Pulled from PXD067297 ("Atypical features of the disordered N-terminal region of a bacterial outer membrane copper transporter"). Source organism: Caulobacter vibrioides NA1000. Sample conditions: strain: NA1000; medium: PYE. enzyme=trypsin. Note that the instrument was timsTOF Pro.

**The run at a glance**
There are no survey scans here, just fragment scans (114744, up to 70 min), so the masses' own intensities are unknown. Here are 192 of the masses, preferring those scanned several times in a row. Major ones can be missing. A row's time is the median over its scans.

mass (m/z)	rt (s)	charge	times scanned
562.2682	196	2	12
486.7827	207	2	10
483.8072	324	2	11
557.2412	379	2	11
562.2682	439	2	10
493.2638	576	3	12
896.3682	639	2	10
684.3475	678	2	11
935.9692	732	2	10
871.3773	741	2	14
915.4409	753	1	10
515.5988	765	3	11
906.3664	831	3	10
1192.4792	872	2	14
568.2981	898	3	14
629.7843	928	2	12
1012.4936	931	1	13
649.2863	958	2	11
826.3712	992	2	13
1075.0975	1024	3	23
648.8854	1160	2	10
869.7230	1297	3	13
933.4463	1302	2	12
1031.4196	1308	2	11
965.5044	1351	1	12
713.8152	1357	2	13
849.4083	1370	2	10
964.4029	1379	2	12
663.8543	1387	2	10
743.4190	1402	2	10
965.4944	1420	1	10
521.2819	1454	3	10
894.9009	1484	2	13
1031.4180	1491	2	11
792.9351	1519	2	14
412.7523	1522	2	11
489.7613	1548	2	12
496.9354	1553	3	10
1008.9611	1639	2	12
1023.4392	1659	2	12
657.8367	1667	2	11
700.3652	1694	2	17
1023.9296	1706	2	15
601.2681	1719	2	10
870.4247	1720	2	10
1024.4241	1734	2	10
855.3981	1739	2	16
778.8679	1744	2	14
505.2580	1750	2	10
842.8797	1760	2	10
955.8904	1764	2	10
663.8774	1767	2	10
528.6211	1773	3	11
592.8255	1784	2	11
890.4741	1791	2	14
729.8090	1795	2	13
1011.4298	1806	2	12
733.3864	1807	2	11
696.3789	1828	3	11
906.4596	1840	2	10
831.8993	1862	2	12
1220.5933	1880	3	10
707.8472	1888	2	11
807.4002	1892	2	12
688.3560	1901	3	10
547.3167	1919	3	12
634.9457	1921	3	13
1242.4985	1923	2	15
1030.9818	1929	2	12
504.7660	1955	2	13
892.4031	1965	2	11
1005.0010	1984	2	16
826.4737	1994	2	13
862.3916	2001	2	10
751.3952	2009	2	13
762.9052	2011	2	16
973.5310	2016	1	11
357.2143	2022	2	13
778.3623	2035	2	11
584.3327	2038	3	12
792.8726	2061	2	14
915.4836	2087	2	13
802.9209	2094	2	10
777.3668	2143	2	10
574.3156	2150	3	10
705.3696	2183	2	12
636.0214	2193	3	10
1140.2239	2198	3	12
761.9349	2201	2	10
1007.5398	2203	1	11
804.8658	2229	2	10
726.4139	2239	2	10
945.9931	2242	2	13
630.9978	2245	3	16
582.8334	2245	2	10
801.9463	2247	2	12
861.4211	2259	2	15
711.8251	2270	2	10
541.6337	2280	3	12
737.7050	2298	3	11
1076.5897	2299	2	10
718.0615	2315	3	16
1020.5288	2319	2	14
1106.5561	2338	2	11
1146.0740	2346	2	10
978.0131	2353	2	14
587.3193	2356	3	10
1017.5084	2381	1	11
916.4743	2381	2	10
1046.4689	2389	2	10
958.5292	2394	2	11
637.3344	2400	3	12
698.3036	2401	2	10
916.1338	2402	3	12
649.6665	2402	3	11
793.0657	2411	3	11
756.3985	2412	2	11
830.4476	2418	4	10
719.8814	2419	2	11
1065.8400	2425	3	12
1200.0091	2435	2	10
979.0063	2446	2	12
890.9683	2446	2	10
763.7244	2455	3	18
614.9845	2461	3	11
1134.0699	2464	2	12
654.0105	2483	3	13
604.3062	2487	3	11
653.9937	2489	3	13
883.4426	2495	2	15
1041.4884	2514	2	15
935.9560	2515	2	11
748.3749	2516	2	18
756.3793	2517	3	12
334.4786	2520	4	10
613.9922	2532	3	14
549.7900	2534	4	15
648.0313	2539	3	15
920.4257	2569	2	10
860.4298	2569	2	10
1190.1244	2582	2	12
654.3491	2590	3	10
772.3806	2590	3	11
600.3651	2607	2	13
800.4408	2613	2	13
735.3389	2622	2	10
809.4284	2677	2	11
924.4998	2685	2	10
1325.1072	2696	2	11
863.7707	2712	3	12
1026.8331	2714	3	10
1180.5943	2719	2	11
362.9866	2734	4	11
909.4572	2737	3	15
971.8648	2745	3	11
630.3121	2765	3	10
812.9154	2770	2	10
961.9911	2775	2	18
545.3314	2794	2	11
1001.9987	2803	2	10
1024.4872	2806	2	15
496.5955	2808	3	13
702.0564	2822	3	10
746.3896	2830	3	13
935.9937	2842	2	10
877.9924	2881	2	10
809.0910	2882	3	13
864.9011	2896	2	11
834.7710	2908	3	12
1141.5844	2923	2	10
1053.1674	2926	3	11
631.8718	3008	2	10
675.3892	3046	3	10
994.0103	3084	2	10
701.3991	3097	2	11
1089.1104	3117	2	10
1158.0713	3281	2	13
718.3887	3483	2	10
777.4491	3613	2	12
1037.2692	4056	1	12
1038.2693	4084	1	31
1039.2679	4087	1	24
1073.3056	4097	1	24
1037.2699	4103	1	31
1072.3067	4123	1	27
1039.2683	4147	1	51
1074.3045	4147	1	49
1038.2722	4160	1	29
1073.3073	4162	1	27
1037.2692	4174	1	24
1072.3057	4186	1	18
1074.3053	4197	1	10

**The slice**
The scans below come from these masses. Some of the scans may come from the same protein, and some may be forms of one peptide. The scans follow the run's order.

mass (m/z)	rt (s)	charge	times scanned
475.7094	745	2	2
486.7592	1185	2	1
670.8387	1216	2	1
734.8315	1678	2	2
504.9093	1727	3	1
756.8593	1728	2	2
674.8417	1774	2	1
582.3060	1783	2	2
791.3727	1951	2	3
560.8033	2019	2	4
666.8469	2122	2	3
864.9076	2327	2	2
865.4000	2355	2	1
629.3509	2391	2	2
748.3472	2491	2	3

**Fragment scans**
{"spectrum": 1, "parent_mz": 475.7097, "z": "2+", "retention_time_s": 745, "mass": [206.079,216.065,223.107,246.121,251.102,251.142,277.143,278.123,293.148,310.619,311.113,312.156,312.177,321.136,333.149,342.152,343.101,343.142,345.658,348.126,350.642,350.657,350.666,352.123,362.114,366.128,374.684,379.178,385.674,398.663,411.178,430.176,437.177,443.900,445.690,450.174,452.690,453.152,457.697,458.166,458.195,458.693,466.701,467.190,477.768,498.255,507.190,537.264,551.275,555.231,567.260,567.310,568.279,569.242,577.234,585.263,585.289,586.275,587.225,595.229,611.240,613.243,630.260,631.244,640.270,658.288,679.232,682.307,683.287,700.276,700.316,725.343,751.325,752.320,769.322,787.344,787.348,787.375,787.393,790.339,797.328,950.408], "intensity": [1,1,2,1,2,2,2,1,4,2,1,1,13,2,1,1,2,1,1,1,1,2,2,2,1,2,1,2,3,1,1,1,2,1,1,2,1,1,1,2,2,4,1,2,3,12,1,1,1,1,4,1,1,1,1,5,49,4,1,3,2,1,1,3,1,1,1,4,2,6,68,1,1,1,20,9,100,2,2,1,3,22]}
What it could be:
- YSDSWHR | 99%
Protein: Cytochrome cbb3 oxidase, cytochrome c subunit ccoO (ccoO, A0A0H3C6N3)
Fragment ions:
ion	m/z
a_2	223.107
b_2	251.102
y_4²⁺	293.148
y_2	312.177
y_5-NH3²⁺	342.152
y_5²⁺	350.666
b_3	366.128
internal SWH	411.178
prec-H2O²⁺	466.701
y_3	498.255
y_4	585.289
y_5-H2O	682.307
y_5-NH3	683.287
y_5	700.316
y_6	787.348
prec	950.408

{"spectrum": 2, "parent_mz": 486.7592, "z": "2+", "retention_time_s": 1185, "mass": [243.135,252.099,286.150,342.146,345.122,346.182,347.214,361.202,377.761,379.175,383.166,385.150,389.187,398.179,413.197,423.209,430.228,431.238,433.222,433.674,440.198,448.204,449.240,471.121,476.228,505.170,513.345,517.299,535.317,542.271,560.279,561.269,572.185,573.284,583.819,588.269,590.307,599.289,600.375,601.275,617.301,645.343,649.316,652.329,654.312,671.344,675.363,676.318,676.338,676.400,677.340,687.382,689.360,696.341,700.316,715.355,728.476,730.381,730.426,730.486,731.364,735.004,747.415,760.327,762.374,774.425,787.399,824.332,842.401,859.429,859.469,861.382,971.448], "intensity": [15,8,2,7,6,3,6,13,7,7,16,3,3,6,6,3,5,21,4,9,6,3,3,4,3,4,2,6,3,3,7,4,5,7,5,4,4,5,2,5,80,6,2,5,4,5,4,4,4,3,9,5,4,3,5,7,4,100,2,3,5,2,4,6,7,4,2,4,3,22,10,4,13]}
What it could be:
- LELGEAGQR | 99%
Protein: RDD family membrane protein (CCNA_00604, A0A0H3C5U9)
Fragment ions:
ion	m/z
b_2	243.135
y_2-NH3	286.150
y_4	431.238
y_5-H2O	542.271
y_5	560.279
y_6-H2O	599.289
y_6	617.301
b_7-H2O	652.329
y_7	730.381
y_8-NH3	842.401
y_8	859.429

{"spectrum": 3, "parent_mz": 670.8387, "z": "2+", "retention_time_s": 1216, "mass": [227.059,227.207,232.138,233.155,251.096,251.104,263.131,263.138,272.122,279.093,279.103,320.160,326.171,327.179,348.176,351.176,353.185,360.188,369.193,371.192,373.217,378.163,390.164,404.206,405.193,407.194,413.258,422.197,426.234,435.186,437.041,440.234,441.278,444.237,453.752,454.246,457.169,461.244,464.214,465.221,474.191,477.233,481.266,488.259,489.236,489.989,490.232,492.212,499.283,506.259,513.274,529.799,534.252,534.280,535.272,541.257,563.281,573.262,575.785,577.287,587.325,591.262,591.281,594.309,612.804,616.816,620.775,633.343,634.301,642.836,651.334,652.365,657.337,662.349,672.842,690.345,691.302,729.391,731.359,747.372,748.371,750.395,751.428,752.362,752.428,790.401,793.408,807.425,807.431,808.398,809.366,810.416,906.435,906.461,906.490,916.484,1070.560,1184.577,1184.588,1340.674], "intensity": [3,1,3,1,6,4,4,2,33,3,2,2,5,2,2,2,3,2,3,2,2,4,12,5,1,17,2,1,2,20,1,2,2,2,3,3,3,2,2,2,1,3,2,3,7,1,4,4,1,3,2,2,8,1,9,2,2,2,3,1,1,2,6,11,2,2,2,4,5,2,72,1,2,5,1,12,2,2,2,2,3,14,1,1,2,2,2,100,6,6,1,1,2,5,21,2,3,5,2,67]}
What it could be:
- GVDYVGVGPGAHGR | 99%
Protein: Heme chaperone HemW (CCNA_00144, A0A0H3C631)
Fragment ions:
ion	m/z
y_2	232.138
internal YV	263.138
b_3	272.122
internal YVG	320.160
y_7²⁺	326.171
y_3	369.193
internal VDY	378.163
a_4	407.194
b_4	435.186
y_4	440.234
y_10²⁺	453.752
internal VDYV	477.233
a_5	506.259
b_5	534.252
y_11²⁺	535.272
a_6	563.281
b_6-H2O	573.262
y_6-NH3	577.287
b_6	591.281
y_6	594.309
y_7-NH3	634.301
y_7	651.334
a_7	662.349
b_7	690.345
b_8	747.372
y_8	750.395
y_9-NH3	790.401
y_9	807.425
y_10	906.490
y_12	1184.577
prec	1340.674

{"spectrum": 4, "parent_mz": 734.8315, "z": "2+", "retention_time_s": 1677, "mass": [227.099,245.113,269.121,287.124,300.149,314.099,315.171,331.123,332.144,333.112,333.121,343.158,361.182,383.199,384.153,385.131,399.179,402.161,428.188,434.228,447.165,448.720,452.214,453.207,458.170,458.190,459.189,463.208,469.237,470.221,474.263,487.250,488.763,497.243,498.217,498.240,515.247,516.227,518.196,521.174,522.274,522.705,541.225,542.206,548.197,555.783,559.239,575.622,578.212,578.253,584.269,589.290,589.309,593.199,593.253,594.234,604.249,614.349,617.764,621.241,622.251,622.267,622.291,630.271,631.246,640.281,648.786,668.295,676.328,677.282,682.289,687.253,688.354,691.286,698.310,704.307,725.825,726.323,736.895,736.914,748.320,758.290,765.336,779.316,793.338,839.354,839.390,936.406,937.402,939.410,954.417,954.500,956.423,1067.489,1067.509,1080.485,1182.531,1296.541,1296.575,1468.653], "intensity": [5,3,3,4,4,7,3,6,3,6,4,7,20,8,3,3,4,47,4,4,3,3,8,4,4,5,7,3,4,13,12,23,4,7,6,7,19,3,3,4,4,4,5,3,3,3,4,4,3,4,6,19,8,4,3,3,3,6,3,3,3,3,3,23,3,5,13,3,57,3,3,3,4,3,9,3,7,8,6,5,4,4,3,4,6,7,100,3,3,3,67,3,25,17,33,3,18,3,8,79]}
What it could be:
- ATNDLDYSDIADR | 99%
Protein: Cytochrome cbb3 oxidase, cytochrome c subunit ccoO (ccoO, A0A0H3C6N3)
Fragment ions:
ion	m/z
b_3-H2O	269.121
internal TND	331.123
y_3	361.182
b_4-H2O	384.153
b_4-NH3	385.131
b_4	402.161
internal NDLD	458.190
y_4	474.263
a_5	487.250
b_5-H2O	497.243
b_5-NH3	498.217
b_5	515.247
y_5	589.290
b_6	630.271
y_11-NH3²⁺	640.281
y_11²⁺	648.786
y_6	676.328
prec-H2O²⁺	725.825
prec-NH3²⁺	726.323
b_7	793.338
y_7	839.390
y_8-H2O	936.406
y_8-NH3	937.402
y_8	954.417
y_9	1067.509
y_10	1182.531
y_11	1296.575
prec	1468.653

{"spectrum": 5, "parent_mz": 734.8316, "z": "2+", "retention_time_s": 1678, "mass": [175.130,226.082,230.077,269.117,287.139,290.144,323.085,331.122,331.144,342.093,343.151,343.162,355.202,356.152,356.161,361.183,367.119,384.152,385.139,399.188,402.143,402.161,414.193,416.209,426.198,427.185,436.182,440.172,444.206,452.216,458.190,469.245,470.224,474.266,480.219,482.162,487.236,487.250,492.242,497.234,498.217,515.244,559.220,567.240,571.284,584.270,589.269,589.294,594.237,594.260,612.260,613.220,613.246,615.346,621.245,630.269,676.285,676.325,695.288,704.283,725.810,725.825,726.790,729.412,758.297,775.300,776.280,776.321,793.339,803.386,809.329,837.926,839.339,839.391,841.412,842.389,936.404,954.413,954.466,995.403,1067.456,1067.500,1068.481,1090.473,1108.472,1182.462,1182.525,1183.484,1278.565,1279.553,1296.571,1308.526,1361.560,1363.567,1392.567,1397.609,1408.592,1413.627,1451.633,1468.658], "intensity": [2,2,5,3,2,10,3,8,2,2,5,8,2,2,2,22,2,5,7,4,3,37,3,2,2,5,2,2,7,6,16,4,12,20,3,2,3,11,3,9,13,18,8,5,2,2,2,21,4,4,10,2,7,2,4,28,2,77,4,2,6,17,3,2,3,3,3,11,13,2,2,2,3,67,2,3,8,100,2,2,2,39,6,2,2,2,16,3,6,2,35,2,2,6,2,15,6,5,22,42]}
Same precursor as scan 4 and at about the same time. Recurring here: scan 4's y_4, y_5, y_6, y_7, y_8, y_9, y_10 and y_11.
What it could be:
- ATNDLDYSDIADR | 99%
Protein: Cytochrome cbb3 oxidase, cytochrome c subunit ccoO (ccoO, A0A0H3C6N3)
Fragment ions:
ion	m/z
internal ND	230.077
b_3	287.139
y_2	290.144
internal TND	331.122
internal NDL	343.162
y_3	361.183
b_4-H2O	384.152
b_4-NH3	385.139
b_4	402.161
internal TNDL	444.206
internal NDLD	458.190
y_4	474.266
a_5	487.250
b_5-H2O	497.234
b_5-NH3	498.217
b_5	515.244
y_5-H2O	571.284
y_5	589.294
b_6-H2O	612.260
b_6-NH3	613.246
b_6	630.269
y_6	676.325
prec-H2O²⁺	725.825
b_7-NH3	776.321
b_7	793.339
y_7	839.391
y_8-H2O	936.404
y_8	954.413
b_9	995.403
y_9	1067.500
b_10-H2O	1090.473
b_10	1108.472
y_10	1182.525
y_11-H2O	1278.565
y_11-NH3	1279.553
y_11	1296.571
y_12	1397.609
prec	1468.658

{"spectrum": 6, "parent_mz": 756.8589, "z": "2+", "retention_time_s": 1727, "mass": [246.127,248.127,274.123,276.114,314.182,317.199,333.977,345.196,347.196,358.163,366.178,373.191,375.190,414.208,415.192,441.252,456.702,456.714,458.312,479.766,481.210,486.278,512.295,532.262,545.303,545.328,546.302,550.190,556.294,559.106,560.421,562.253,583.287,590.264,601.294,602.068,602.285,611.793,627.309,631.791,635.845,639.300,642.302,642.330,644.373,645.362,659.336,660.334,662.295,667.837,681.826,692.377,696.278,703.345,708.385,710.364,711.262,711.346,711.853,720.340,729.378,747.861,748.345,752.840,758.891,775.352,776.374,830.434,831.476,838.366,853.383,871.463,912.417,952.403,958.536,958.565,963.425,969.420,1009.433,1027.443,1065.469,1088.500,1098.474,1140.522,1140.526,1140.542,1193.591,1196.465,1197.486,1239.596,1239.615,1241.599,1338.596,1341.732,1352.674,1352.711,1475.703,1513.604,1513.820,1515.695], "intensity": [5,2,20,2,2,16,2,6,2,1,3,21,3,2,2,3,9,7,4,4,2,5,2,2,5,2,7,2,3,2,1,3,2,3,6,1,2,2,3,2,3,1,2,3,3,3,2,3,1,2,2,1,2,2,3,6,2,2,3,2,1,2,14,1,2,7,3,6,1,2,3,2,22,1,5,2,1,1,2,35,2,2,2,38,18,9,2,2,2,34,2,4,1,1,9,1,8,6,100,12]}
What it could be:
- C(cam)LVLDHDDLDAAR | 99%
Protein: YbjN domain-containing protein (CCNA_00867, A0A0H3C5S4)
Fragment ions:
ion	m/z
a_2	246.127
b_2	274.123
y_3	317.199
a_3	345.196
internal LDH	366.178
b_3	373.191
y_4-H2O	414.208
y_4-NH3	415.192
y_8²⁺	456.714
b_4	486.278
y_5	545.303
y_10-NH3²⁺	562.253
b_5-H2O	583.287
b_5	601.294
y_11-NH3²⁺	611.793
y_6-H2O	642.330
y_6	660.334
y_12-H2O²⁺	667.837
b_6-H2O	720.340
prec-H2O²⁺	747.861
prec-NH3²⁺	748.345
y_7	775.352
b_7	853.383
y_8	912.417
y_9-H2O	1009.433
y_9	1027.443
y_10	1140.526
y_11	1239.596
b_12	1338.596
y_12	1352.674

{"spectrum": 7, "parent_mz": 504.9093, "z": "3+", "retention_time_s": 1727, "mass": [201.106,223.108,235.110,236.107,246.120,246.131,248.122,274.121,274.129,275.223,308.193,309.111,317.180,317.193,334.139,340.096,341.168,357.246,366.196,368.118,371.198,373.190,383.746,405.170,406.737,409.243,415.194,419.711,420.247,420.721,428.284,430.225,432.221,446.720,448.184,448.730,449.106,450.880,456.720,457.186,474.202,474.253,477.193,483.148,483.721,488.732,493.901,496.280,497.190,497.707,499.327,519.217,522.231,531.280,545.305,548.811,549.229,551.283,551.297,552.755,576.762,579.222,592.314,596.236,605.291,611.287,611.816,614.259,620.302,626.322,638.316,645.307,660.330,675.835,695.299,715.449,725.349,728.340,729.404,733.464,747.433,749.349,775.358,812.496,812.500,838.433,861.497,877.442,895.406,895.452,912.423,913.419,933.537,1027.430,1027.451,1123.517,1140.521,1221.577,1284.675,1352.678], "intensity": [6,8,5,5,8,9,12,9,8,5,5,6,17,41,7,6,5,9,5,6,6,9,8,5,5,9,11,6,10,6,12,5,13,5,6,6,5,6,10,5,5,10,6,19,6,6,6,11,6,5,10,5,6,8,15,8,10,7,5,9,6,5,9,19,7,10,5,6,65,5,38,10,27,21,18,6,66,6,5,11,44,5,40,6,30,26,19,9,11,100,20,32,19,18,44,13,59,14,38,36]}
The same neutral mass as scan 6, at another charge and at about the same time. Recurring here: that scan's y_5, y_6, y_7, y_8, y_8²⁺, y_9, y_10 and y_12.
What it could be:
- C(cam)LVLDHDDLDAAR | 99%
Protein: YbjN domain-containing protein (CCNA_00867, A0A0H3C5S4)
Fragment ions:
ion	m/z
a_2	246.131
b_2	274.121
y_3	317.193
internal DHD	368.118
b_3	373.190
y_4-NH3	415.194
y_4	432.221
y_8²⁺	456.720
internal DHDD	483.148
y_5	545.305
y_11-H2O²⁺	611.287
y_11²⁺	620.302
y_6	660.330
y_7	775.358
y_8	912.423
y_9	1027.451
y_10-NH3	1123.517
y_10	1140.521
y_11-H2O	1221.577
y_12	1352.678
Probably mixed in: LGLSSMSVSK [z=2] - y_4 420.247, y_5 551.283, y_6 638.316, y_7 725.349, y_8 838.433, y_9 895.452

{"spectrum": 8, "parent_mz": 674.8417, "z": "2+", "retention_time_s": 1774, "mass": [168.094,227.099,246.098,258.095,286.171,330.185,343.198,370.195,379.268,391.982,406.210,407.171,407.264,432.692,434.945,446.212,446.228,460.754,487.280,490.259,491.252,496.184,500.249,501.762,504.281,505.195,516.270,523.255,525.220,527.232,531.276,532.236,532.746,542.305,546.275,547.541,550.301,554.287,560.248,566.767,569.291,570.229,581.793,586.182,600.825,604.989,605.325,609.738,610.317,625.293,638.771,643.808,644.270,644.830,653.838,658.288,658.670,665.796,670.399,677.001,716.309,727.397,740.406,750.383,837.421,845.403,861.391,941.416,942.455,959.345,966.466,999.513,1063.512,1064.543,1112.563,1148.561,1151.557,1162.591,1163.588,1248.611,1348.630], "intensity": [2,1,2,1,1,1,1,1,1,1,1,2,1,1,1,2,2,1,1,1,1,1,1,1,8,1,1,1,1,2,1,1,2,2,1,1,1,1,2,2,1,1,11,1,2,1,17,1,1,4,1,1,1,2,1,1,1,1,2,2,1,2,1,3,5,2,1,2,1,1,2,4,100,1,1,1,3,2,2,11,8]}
What it could be:
- SVVPESVM(ox)PPYK | 99%
Protein: Cytochrome cbb3 oxidase, cytochrome c subunit ccoO (ccoO, A0A0H3C6N3)
Fragment ions:
ion	m/z
b_3	286.171
y_4	504.281
y_9-H2O²⁺	523.255
y_10²⁺	581.793
y_6	750.383
y_7	837.421
b_8	845.403
b_9	942.455
y_8	966.466
y_9-CH4SO	999.513
y_9	1063.512
y_10	1162.591
y_10 iso1	1163.588

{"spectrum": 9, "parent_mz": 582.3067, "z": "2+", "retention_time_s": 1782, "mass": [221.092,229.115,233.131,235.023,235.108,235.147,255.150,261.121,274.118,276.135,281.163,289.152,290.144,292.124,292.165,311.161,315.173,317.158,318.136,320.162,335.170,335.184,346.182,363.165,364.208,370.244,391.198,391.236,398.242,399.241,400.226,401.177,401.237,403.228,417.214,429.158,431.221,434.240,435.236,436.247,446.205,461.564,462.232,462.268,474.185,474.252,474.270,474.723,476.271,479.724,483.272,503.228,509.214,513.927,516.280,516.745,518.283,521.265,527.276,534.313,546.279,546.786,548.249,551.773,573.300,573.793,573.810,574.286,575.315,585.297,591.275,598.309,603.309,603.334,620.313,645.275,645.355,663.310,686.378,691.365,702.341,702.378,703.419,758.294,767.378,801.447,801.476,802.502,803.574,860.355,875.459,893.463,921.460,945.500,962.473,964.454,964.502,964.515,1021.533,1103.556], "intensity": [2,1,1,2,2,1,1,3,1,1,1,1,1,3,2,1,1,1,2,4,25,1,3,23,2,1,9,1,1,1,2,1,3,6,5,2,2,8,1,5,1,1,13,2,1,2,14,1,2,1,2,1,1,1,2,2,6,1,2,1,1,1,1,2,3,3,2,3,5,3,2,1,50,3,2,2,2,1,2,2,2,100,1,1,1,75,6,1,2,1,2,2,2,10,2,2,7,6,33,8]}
What it could be:
- AAGYVVEAIDR | 99%
Protein: YbjN domain-containing protein (CCNA_00867, A0A0H3C5S4)
Fragment ions:
ion	m/z
internal GY	221.092
y_2	290.144
internal GYV	320.162
a_4	335.170
b_4	363.165
internal AGYV	391.198
y_3	403.228
a_5	434.240
b_5	462.232
y_8-NH3²⁺	474.252
y_4	474.270
y_10²⁺	546.786
prec-H2O²⁺	573.300
prec-NH3²⁺	573.793
y_5-H2O	585.297
y_5	603.309
y_6	702.378
y_7	801.447
y_8	964.515
y_9	1021.533

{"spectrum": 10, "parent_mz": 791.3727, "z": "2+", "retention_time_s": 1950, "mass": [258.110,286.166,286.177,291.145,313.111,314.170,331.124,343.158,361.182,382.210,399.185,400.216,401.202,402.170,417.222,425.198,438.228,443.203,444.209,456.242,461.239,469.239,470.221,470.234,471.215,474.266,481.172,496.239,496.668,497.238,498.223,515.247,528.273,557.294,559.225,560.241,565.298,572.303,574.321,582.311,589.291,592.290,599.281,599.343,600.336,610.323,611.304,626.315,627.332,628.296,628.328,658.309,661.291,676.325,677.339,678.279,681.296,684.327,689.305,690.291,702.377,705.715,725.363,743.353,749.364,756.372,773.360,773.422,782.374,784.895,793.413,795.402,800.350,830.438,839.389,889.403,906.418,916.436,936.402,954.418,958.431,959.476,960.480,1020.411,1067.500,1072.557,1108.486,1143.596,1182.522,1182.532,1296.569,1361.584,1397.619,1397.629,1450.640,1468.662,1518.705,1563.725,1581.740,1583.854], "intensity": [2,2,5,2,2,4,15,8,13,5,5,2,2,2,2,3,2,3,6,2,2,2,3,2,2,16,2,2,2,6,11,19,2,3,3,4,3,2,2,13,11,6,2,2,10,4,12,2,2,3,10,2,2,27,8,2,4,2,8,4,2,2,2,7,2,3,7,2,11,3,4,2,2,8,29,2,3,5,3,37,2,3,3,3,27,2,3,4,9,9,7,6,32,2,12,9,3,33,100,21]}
Relative to scan 5, this peptide measures about 113.08 Da heavier. The peaks in common include scan 5's y_5, y_6, y_7, y_8, y_9, y_10, y_11 and y_12. Moved by the same mass: scan 5's b_3 to 400.216 (b_4 here), b_4 to 515.247 (b_5 here), b_5 to 628.328 (b_6 here), b_6 to 743.353 (b_7 here), b_7 to 906.418 (b_8 here).
What it could be:
- LATNDLDYSDIADR | 99%
Protein: Cytochrome cbb3 oxidase, cytochrome c subunit ccoO (ccoO, A0A0H3C6N3)
Fragment ions:
ion	m/z
b_3	286.177
internal TND	331.124
internal NDL	343.158
y_3	361.182
b_4-H2O	382.210
b_4	400.216
internal TNDL	444.209
y_4	474.266
b_5-H2O	497.238
b_5-NH3	498.223
b_5	515.247
y_5	589.291
a_6	600.336
b_6-H2O	610.323
b_6-NH3	611.304
b_6	628.328
y_6-H2O	658.309
y_6	676.325
b_7	743.353
prec-H2O²⁺	782.374
y_7	839.389
b_8-NH3	889.403
b_8	906.418
y_8-H2O	936.402
y_8	954.418
y_9	1067.500
b_10	1108.486
y_10	1182.532
y_11	1296.569
y_12	1397.619
y_13-H2O	1450.640
y_13	1468.662
prec	1581.740

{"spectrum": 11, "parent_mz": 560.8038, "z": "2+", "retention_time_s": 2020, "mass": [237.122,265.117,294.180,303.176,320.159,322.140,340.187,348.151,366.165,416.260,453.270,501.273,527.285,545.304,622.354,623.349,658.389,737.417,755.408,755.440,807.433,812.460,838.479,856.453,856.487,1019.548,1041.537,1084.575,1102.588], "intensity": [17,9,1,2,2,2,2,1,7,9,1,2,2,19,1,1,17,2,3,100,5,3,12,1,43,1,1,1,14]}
What it could be:
- TYTPLELAGR | 99%
Protein: Cytochrome cbb3 oxidase, cytochrome c subunit ccoO (ccoO, A0A0H3C6N3)
Fragment ions:
ion	m/z
a_2	237.122
b_2	265.117
y_3	303.176
internal PLE	340.187
b_3-H2O	348.151
b_3	366.165
y_4	416.260
internal PLEL	453.270
y_9-H2O²⁺	501.273
y_5	545.304
y_6	658.389
y_7	755.440
y_8-H2O	838.479
y_8	856.487
y_9	1019.548

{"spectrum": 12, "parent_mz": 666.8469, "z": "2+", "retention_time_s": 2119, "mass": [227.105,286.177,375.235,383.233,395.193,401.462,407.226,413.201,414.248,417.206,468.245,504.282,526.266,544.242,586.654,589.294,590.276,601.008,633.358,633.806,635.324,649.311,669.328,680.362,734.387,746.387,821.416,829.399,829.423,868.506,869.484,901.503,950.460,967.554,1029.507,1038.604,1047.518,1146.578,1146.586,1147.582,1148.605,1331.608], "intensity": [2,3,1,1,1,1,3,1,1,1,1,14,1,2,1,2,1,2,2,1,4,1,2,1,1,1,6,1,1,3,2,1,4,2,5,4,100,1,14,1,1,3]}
Compared with scan 8, the neutral mass is about 15.99 Da lighter. The peaks in common include scan 8's b_3 and y_4. Moved by the same mass: that scan's b_8 to 829.423, y_6 to 734.387, y_7 to 821.416, y_8 to 950.460, y_9 to 1047.518.
What it could be:
- SVVPESVMPPYK | 99%
Protein: Cytochrome cbb3 oxidase, cytochrome c subunit ccoO (ccoO, A0A0H3C6N3)
Fragment ions:
ion	m/z
b_3	286.177
b_4	383.233
y_3	407.226
internal VPES	413.201
y_4	504.282
internal PESVM	544.242
y_5	635.324
b_7-H2O	680.362
y_6	734.387
y_7	821.416
b_8	829.423
y_8	950.460
y_9-H2O	1029.507
y_9	1047.518
y_10	1146.586
y_10 iso1	1147.582

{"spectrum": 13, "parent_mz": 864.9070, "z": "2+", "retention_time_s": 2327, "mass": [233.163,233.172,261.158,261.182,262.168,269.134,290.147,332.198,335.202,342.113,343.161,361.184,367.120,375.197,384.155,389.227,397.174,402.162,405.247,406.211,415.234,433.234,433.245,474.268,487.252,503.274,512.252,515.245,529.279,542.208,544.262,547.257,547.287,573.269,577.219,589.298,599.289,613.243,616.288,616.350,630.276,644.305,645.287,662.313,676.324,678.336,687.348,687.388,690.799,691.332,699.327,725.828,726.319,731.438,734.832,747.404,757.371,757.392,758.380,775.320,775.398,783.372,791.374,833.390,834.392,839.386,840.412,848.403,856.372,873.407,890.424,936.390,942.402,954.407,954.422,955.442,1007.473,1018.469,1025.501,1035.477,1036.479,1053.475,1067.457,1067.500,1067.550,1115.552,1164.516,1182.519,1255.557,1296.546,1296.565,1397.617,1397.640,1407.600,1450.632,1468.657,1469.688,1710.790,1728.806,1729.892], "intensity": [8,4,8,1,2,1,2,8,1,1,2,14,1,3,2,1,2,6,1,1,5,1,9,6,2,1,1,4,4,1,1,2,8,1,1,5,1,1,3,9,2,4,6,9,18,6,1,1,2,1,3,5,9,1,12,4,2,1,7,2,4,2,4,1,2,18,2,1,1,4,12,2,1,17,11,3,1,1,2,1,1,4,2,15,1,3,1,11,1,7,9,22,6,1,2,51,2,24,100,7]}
Against scan 10, the neutral mass is about 147.07 Da heavier. The peaks in common include scan 10's y_6, y_7, y_8, y_9, y_10, y_11, y_12 and y_13. Shifted by that mass: scan 10's b_3 to 433.245 (b_4 here), b_4 to 547.287 (b_5 here), b_5 to 662.313 (b_6 here), b_6 to 775.398 (b_7 here), b_7 to 890.424 (b_8 here).
What it could be:
- FLATNDLDYSDIADR | 99%
Protein: Cytochrome cbb3 oxidase, cytochrome c subunit ccoO (ccoO, A0A0H3C6N3)
Fragment ions:
ion	m/z
a_2	233.163
b_2	261.158
y_2	290.147
b_3	332.198
internal NDL	343.161
y_3	361.184
internal ATND	402.162
a_4	405.247
b_4-H2O	415.234
b_4	433.245
y_4	474.268
b_5-H2O	529.279
b_5	547.287
y_5	589.298
b_6-H2O	644.305
b_6-NH3	645.287
b_6	662.313
y_6	676.324
y_12-NH3²⁺	690.799
y_13-H2O²⁺	725.828
y_13-NH3²⁺	726.319
y_13²⁺	734.832
a_7	747.404
b_7-H2O	757.392
b_7-NH3	758.380
b_7	775.398
y_14²⁺	791.374
y_7	839.386
b_8-NH3	873.407
b_8	890.424
y_8	954.422
b_9-H2O	1035.477
b_9-H2O iso1	1036.479
b_9	1053.475
y_9	1067.500
y_10-H2O	1164.516
y_10	1182.519
b_11	1255.557
y_11	1296.565
y_12	1397.617
y_13-H2O	1450.632
y_13	1468.657
prec	1728.806

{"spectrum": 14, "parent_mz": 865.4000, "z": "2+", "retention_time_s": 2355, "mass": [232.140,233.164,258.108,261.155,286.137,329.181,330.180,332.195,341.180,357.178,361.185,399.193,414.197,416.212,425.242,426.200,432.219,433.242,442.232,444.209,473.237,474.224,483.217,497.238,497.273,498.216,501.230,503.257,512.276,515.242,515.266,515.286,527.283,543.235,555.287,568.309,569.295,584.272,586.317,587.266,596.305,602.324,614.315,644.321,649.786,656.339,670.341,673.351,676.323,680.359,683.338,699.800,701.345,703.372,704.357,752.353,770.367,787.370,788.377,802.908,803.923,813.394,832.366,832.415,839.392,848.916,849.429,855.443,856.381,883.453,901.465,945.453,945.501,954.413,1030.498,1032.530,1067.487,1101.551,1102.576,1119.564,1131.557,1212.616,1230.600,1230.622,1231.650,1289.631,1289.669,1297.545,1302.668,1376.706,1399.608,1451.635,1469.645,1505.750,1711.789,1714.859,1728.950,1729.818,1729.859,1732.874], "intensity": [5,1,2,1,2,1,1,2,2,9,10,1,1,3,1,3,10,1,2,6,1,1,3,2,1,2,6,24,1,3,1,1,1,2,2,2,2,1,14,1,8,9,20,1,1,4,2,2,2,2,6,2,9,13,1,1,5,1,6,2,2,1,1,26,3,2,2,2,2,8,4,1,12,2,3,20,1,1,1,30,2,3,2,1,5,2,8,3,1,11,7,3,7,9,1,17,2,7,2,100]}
Relative to scan 13, this peptide measures about 0.99 Da heavier. The peaks in common include that scan's b_2, b_3, b_4, y_3, y_6, y_7, y_8 and y_9. Shifted by that mass: that scan's y_11 to 1297.545, y_13 to 1469.645.
What it could be:
- FLATN(deam)DLDYSDIADR | 75%
Protein: Cytochrome cbb3 oxidase, cytochrome c subunit ccoO (ccoO, A0A0H3C6N3), if the peptide is right
Fragment ions:
ion	m/z
a_2	233.164
b_2	261.155
b_3	332.195
y_3	361.185
b_4	433.242
y_6	676.323
y_12²⁺	699.800
y_7	839.392
prec-H2O²⁺	856.381
y_8	954.413
y_9	1067.487
y_11	1297.545
y_13-H2O	1451.635
y_13	1469.645

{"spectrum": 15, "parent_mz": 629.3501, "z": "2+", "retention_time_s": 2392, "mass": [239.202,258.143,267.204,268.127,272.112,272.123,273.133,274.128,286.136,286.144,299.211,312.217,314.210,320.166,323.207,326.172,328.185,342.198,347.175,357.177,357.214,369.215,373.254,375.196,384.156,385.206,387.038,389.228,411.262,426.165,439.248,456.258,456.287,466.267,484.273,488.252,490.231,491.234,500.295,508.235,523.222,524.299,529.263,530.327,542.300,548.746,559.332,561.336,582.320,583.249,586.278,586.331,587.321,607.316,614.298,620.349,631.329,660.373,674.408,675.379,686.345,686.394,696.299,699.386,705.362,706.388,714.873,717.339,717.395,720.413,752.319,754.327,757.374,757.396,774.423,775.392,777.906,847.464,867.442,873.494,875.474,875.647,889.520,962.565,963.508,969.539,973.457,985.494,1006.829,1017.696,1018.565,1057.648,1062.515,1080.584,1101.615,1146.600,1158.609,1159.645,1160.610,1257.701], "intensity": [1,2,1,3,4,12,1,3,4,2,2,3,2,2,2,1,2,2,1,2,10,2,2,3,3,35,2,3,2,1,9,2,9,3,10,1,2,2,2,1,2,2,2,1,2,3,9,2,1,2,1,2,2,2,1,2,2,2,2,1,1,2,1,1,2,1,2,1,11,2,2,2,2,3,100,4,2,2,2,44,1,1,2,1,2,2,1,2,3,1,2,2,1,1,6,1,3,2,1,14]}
What it could be:
- VGDLVGGTWVVR | 99%
Protein: RDD family membrane protein (CCNA_00604, A0A0H3C5U9)
Fragment ions:
ion	m/z
b_3	272.123
internal GDL	286.136
internal DLV	328.185
a_4	357.214
y_3	373.254
b_4	385.206
b_5-H2O	466.267
b_5	484.273
y_4-NH3	542.300
y_4	559.332
prec-H2O²⁺	620.349
y_5	660.373
y_6-H2O	699.386
y_6	717.395
y_7-NH3	757.396
y_7	774.423
b_9-H2O	867.442
y_8	873.494
y_9-NH3	969.539
y_11	1158.609

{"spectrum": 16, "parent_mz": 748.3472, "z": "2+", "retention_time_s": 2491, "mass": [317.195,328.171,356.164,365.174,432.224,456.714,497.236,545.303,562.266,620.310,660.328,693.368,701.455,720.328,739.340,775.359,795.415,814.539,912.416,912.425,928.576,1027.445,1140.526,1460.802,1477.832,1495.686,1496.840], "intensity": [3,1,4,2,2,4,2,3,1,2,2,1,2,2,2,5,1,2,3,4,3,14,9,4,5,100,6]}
Relative to scan 6, the neutral mass is about 17.02 Da lighter. The peaks in common include that scan's y_3, y_5, y_6, y_7, y_8, y_8²⁺, y_9 and y_10. Shifted by that mass: that scan's b_3 to 356.164.
What it could be:
- C(pyrocam)LVLDHDDLDAAR | 75%
Protein: YbjN domain-containing protein (CCNA_00867, A0A0H3C5S4), if the peptide is right
Fragment ions:
ion	m/z
y_3	317.195
a_3	328.171
b_3	356.164
y_4	432.224
y_8²⁺	456.714
y_5	545.303
y_11²⁺	620.310
y_6	660.328
prec-H2O²⁺	739.340
y_7	775.359
y_8	912.416
y_9	1027.445
y_10	1140.526
prec	1495.686

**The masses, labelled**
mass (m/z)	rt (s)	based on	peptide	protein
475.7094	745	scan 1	YSDSWHR	ccoO
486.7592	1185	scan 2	LELGEAGQR	RDD family membrane protein (A0A0H3C5U9)
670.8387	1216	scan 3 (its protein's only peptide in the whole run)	GVDYVGVGPGAHGR	Heme chaperone HemW (A0A0H3C631) (rests on one peptide)
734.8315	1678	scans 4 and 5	ATNDLDYSDIADR	ccoO
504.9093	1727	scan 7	C(cam)LVLDHDDLDAAR	YbjN domain-containing protein (A0A0H3C5S4)
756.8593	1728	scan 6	C(cam)LVLDHDDLDAAR	YbjN domain-containing protein (A0A0H3C5S4)
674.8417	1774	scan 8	SVVPESVM(ox)PPYK	ccoO
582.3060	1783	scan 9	AAGYVVEAIDR	YbjN domain-containing protein (A0A0H3C5S4)
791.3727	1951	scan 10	LATNDLDYSDIADR	ccoO
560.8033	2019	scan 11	TYTPLELAGR	ccoO
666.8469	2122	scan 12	SVVPESVMPPYK	ccoO
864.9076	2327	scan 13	FLATNDLDYSDIADR	ccoO
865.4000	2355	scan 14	FLATN(deam)DLDYSDIADR (uncertain)	ccoO, if the peptide is right
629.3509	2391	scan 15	VGDLVGGTWVVR	RDD family membrane protein (A0A0H3C5U9)
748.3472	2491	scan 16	C(pyrocam)LVLDHDDLDAAR (uncertain)	YbjN domain-containing protein (A0A0H3C5S4), if the peptide is right

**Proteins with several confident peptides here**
- Scans 1, 4, 5, 8, 10, 11, 12 and 13: 6 peptides of Cytochrome cbb3 oxidase, cytochrome c subunit ccoO (ccoO, A0A0H3C6N3). These scans cover residues 51-60, 119-125 and 133-159 of its 247 residues. Scan 14 may belong here too.
- Scans 2 and 15: 2 peptides of RDD family membrane protein (CCNA_00604, A0A0H3C5U9). These scans cover residues 25-33 and 179-190 of its 293 residues.
- Scans 6, 7 and 9: 2 peptides of YbjN domain-containing protein (CCNA_00867, A0A0H3C5S4). These scans cover residues 24-34 and 61-73 of its 162 residues. Scan 16 may belong here too.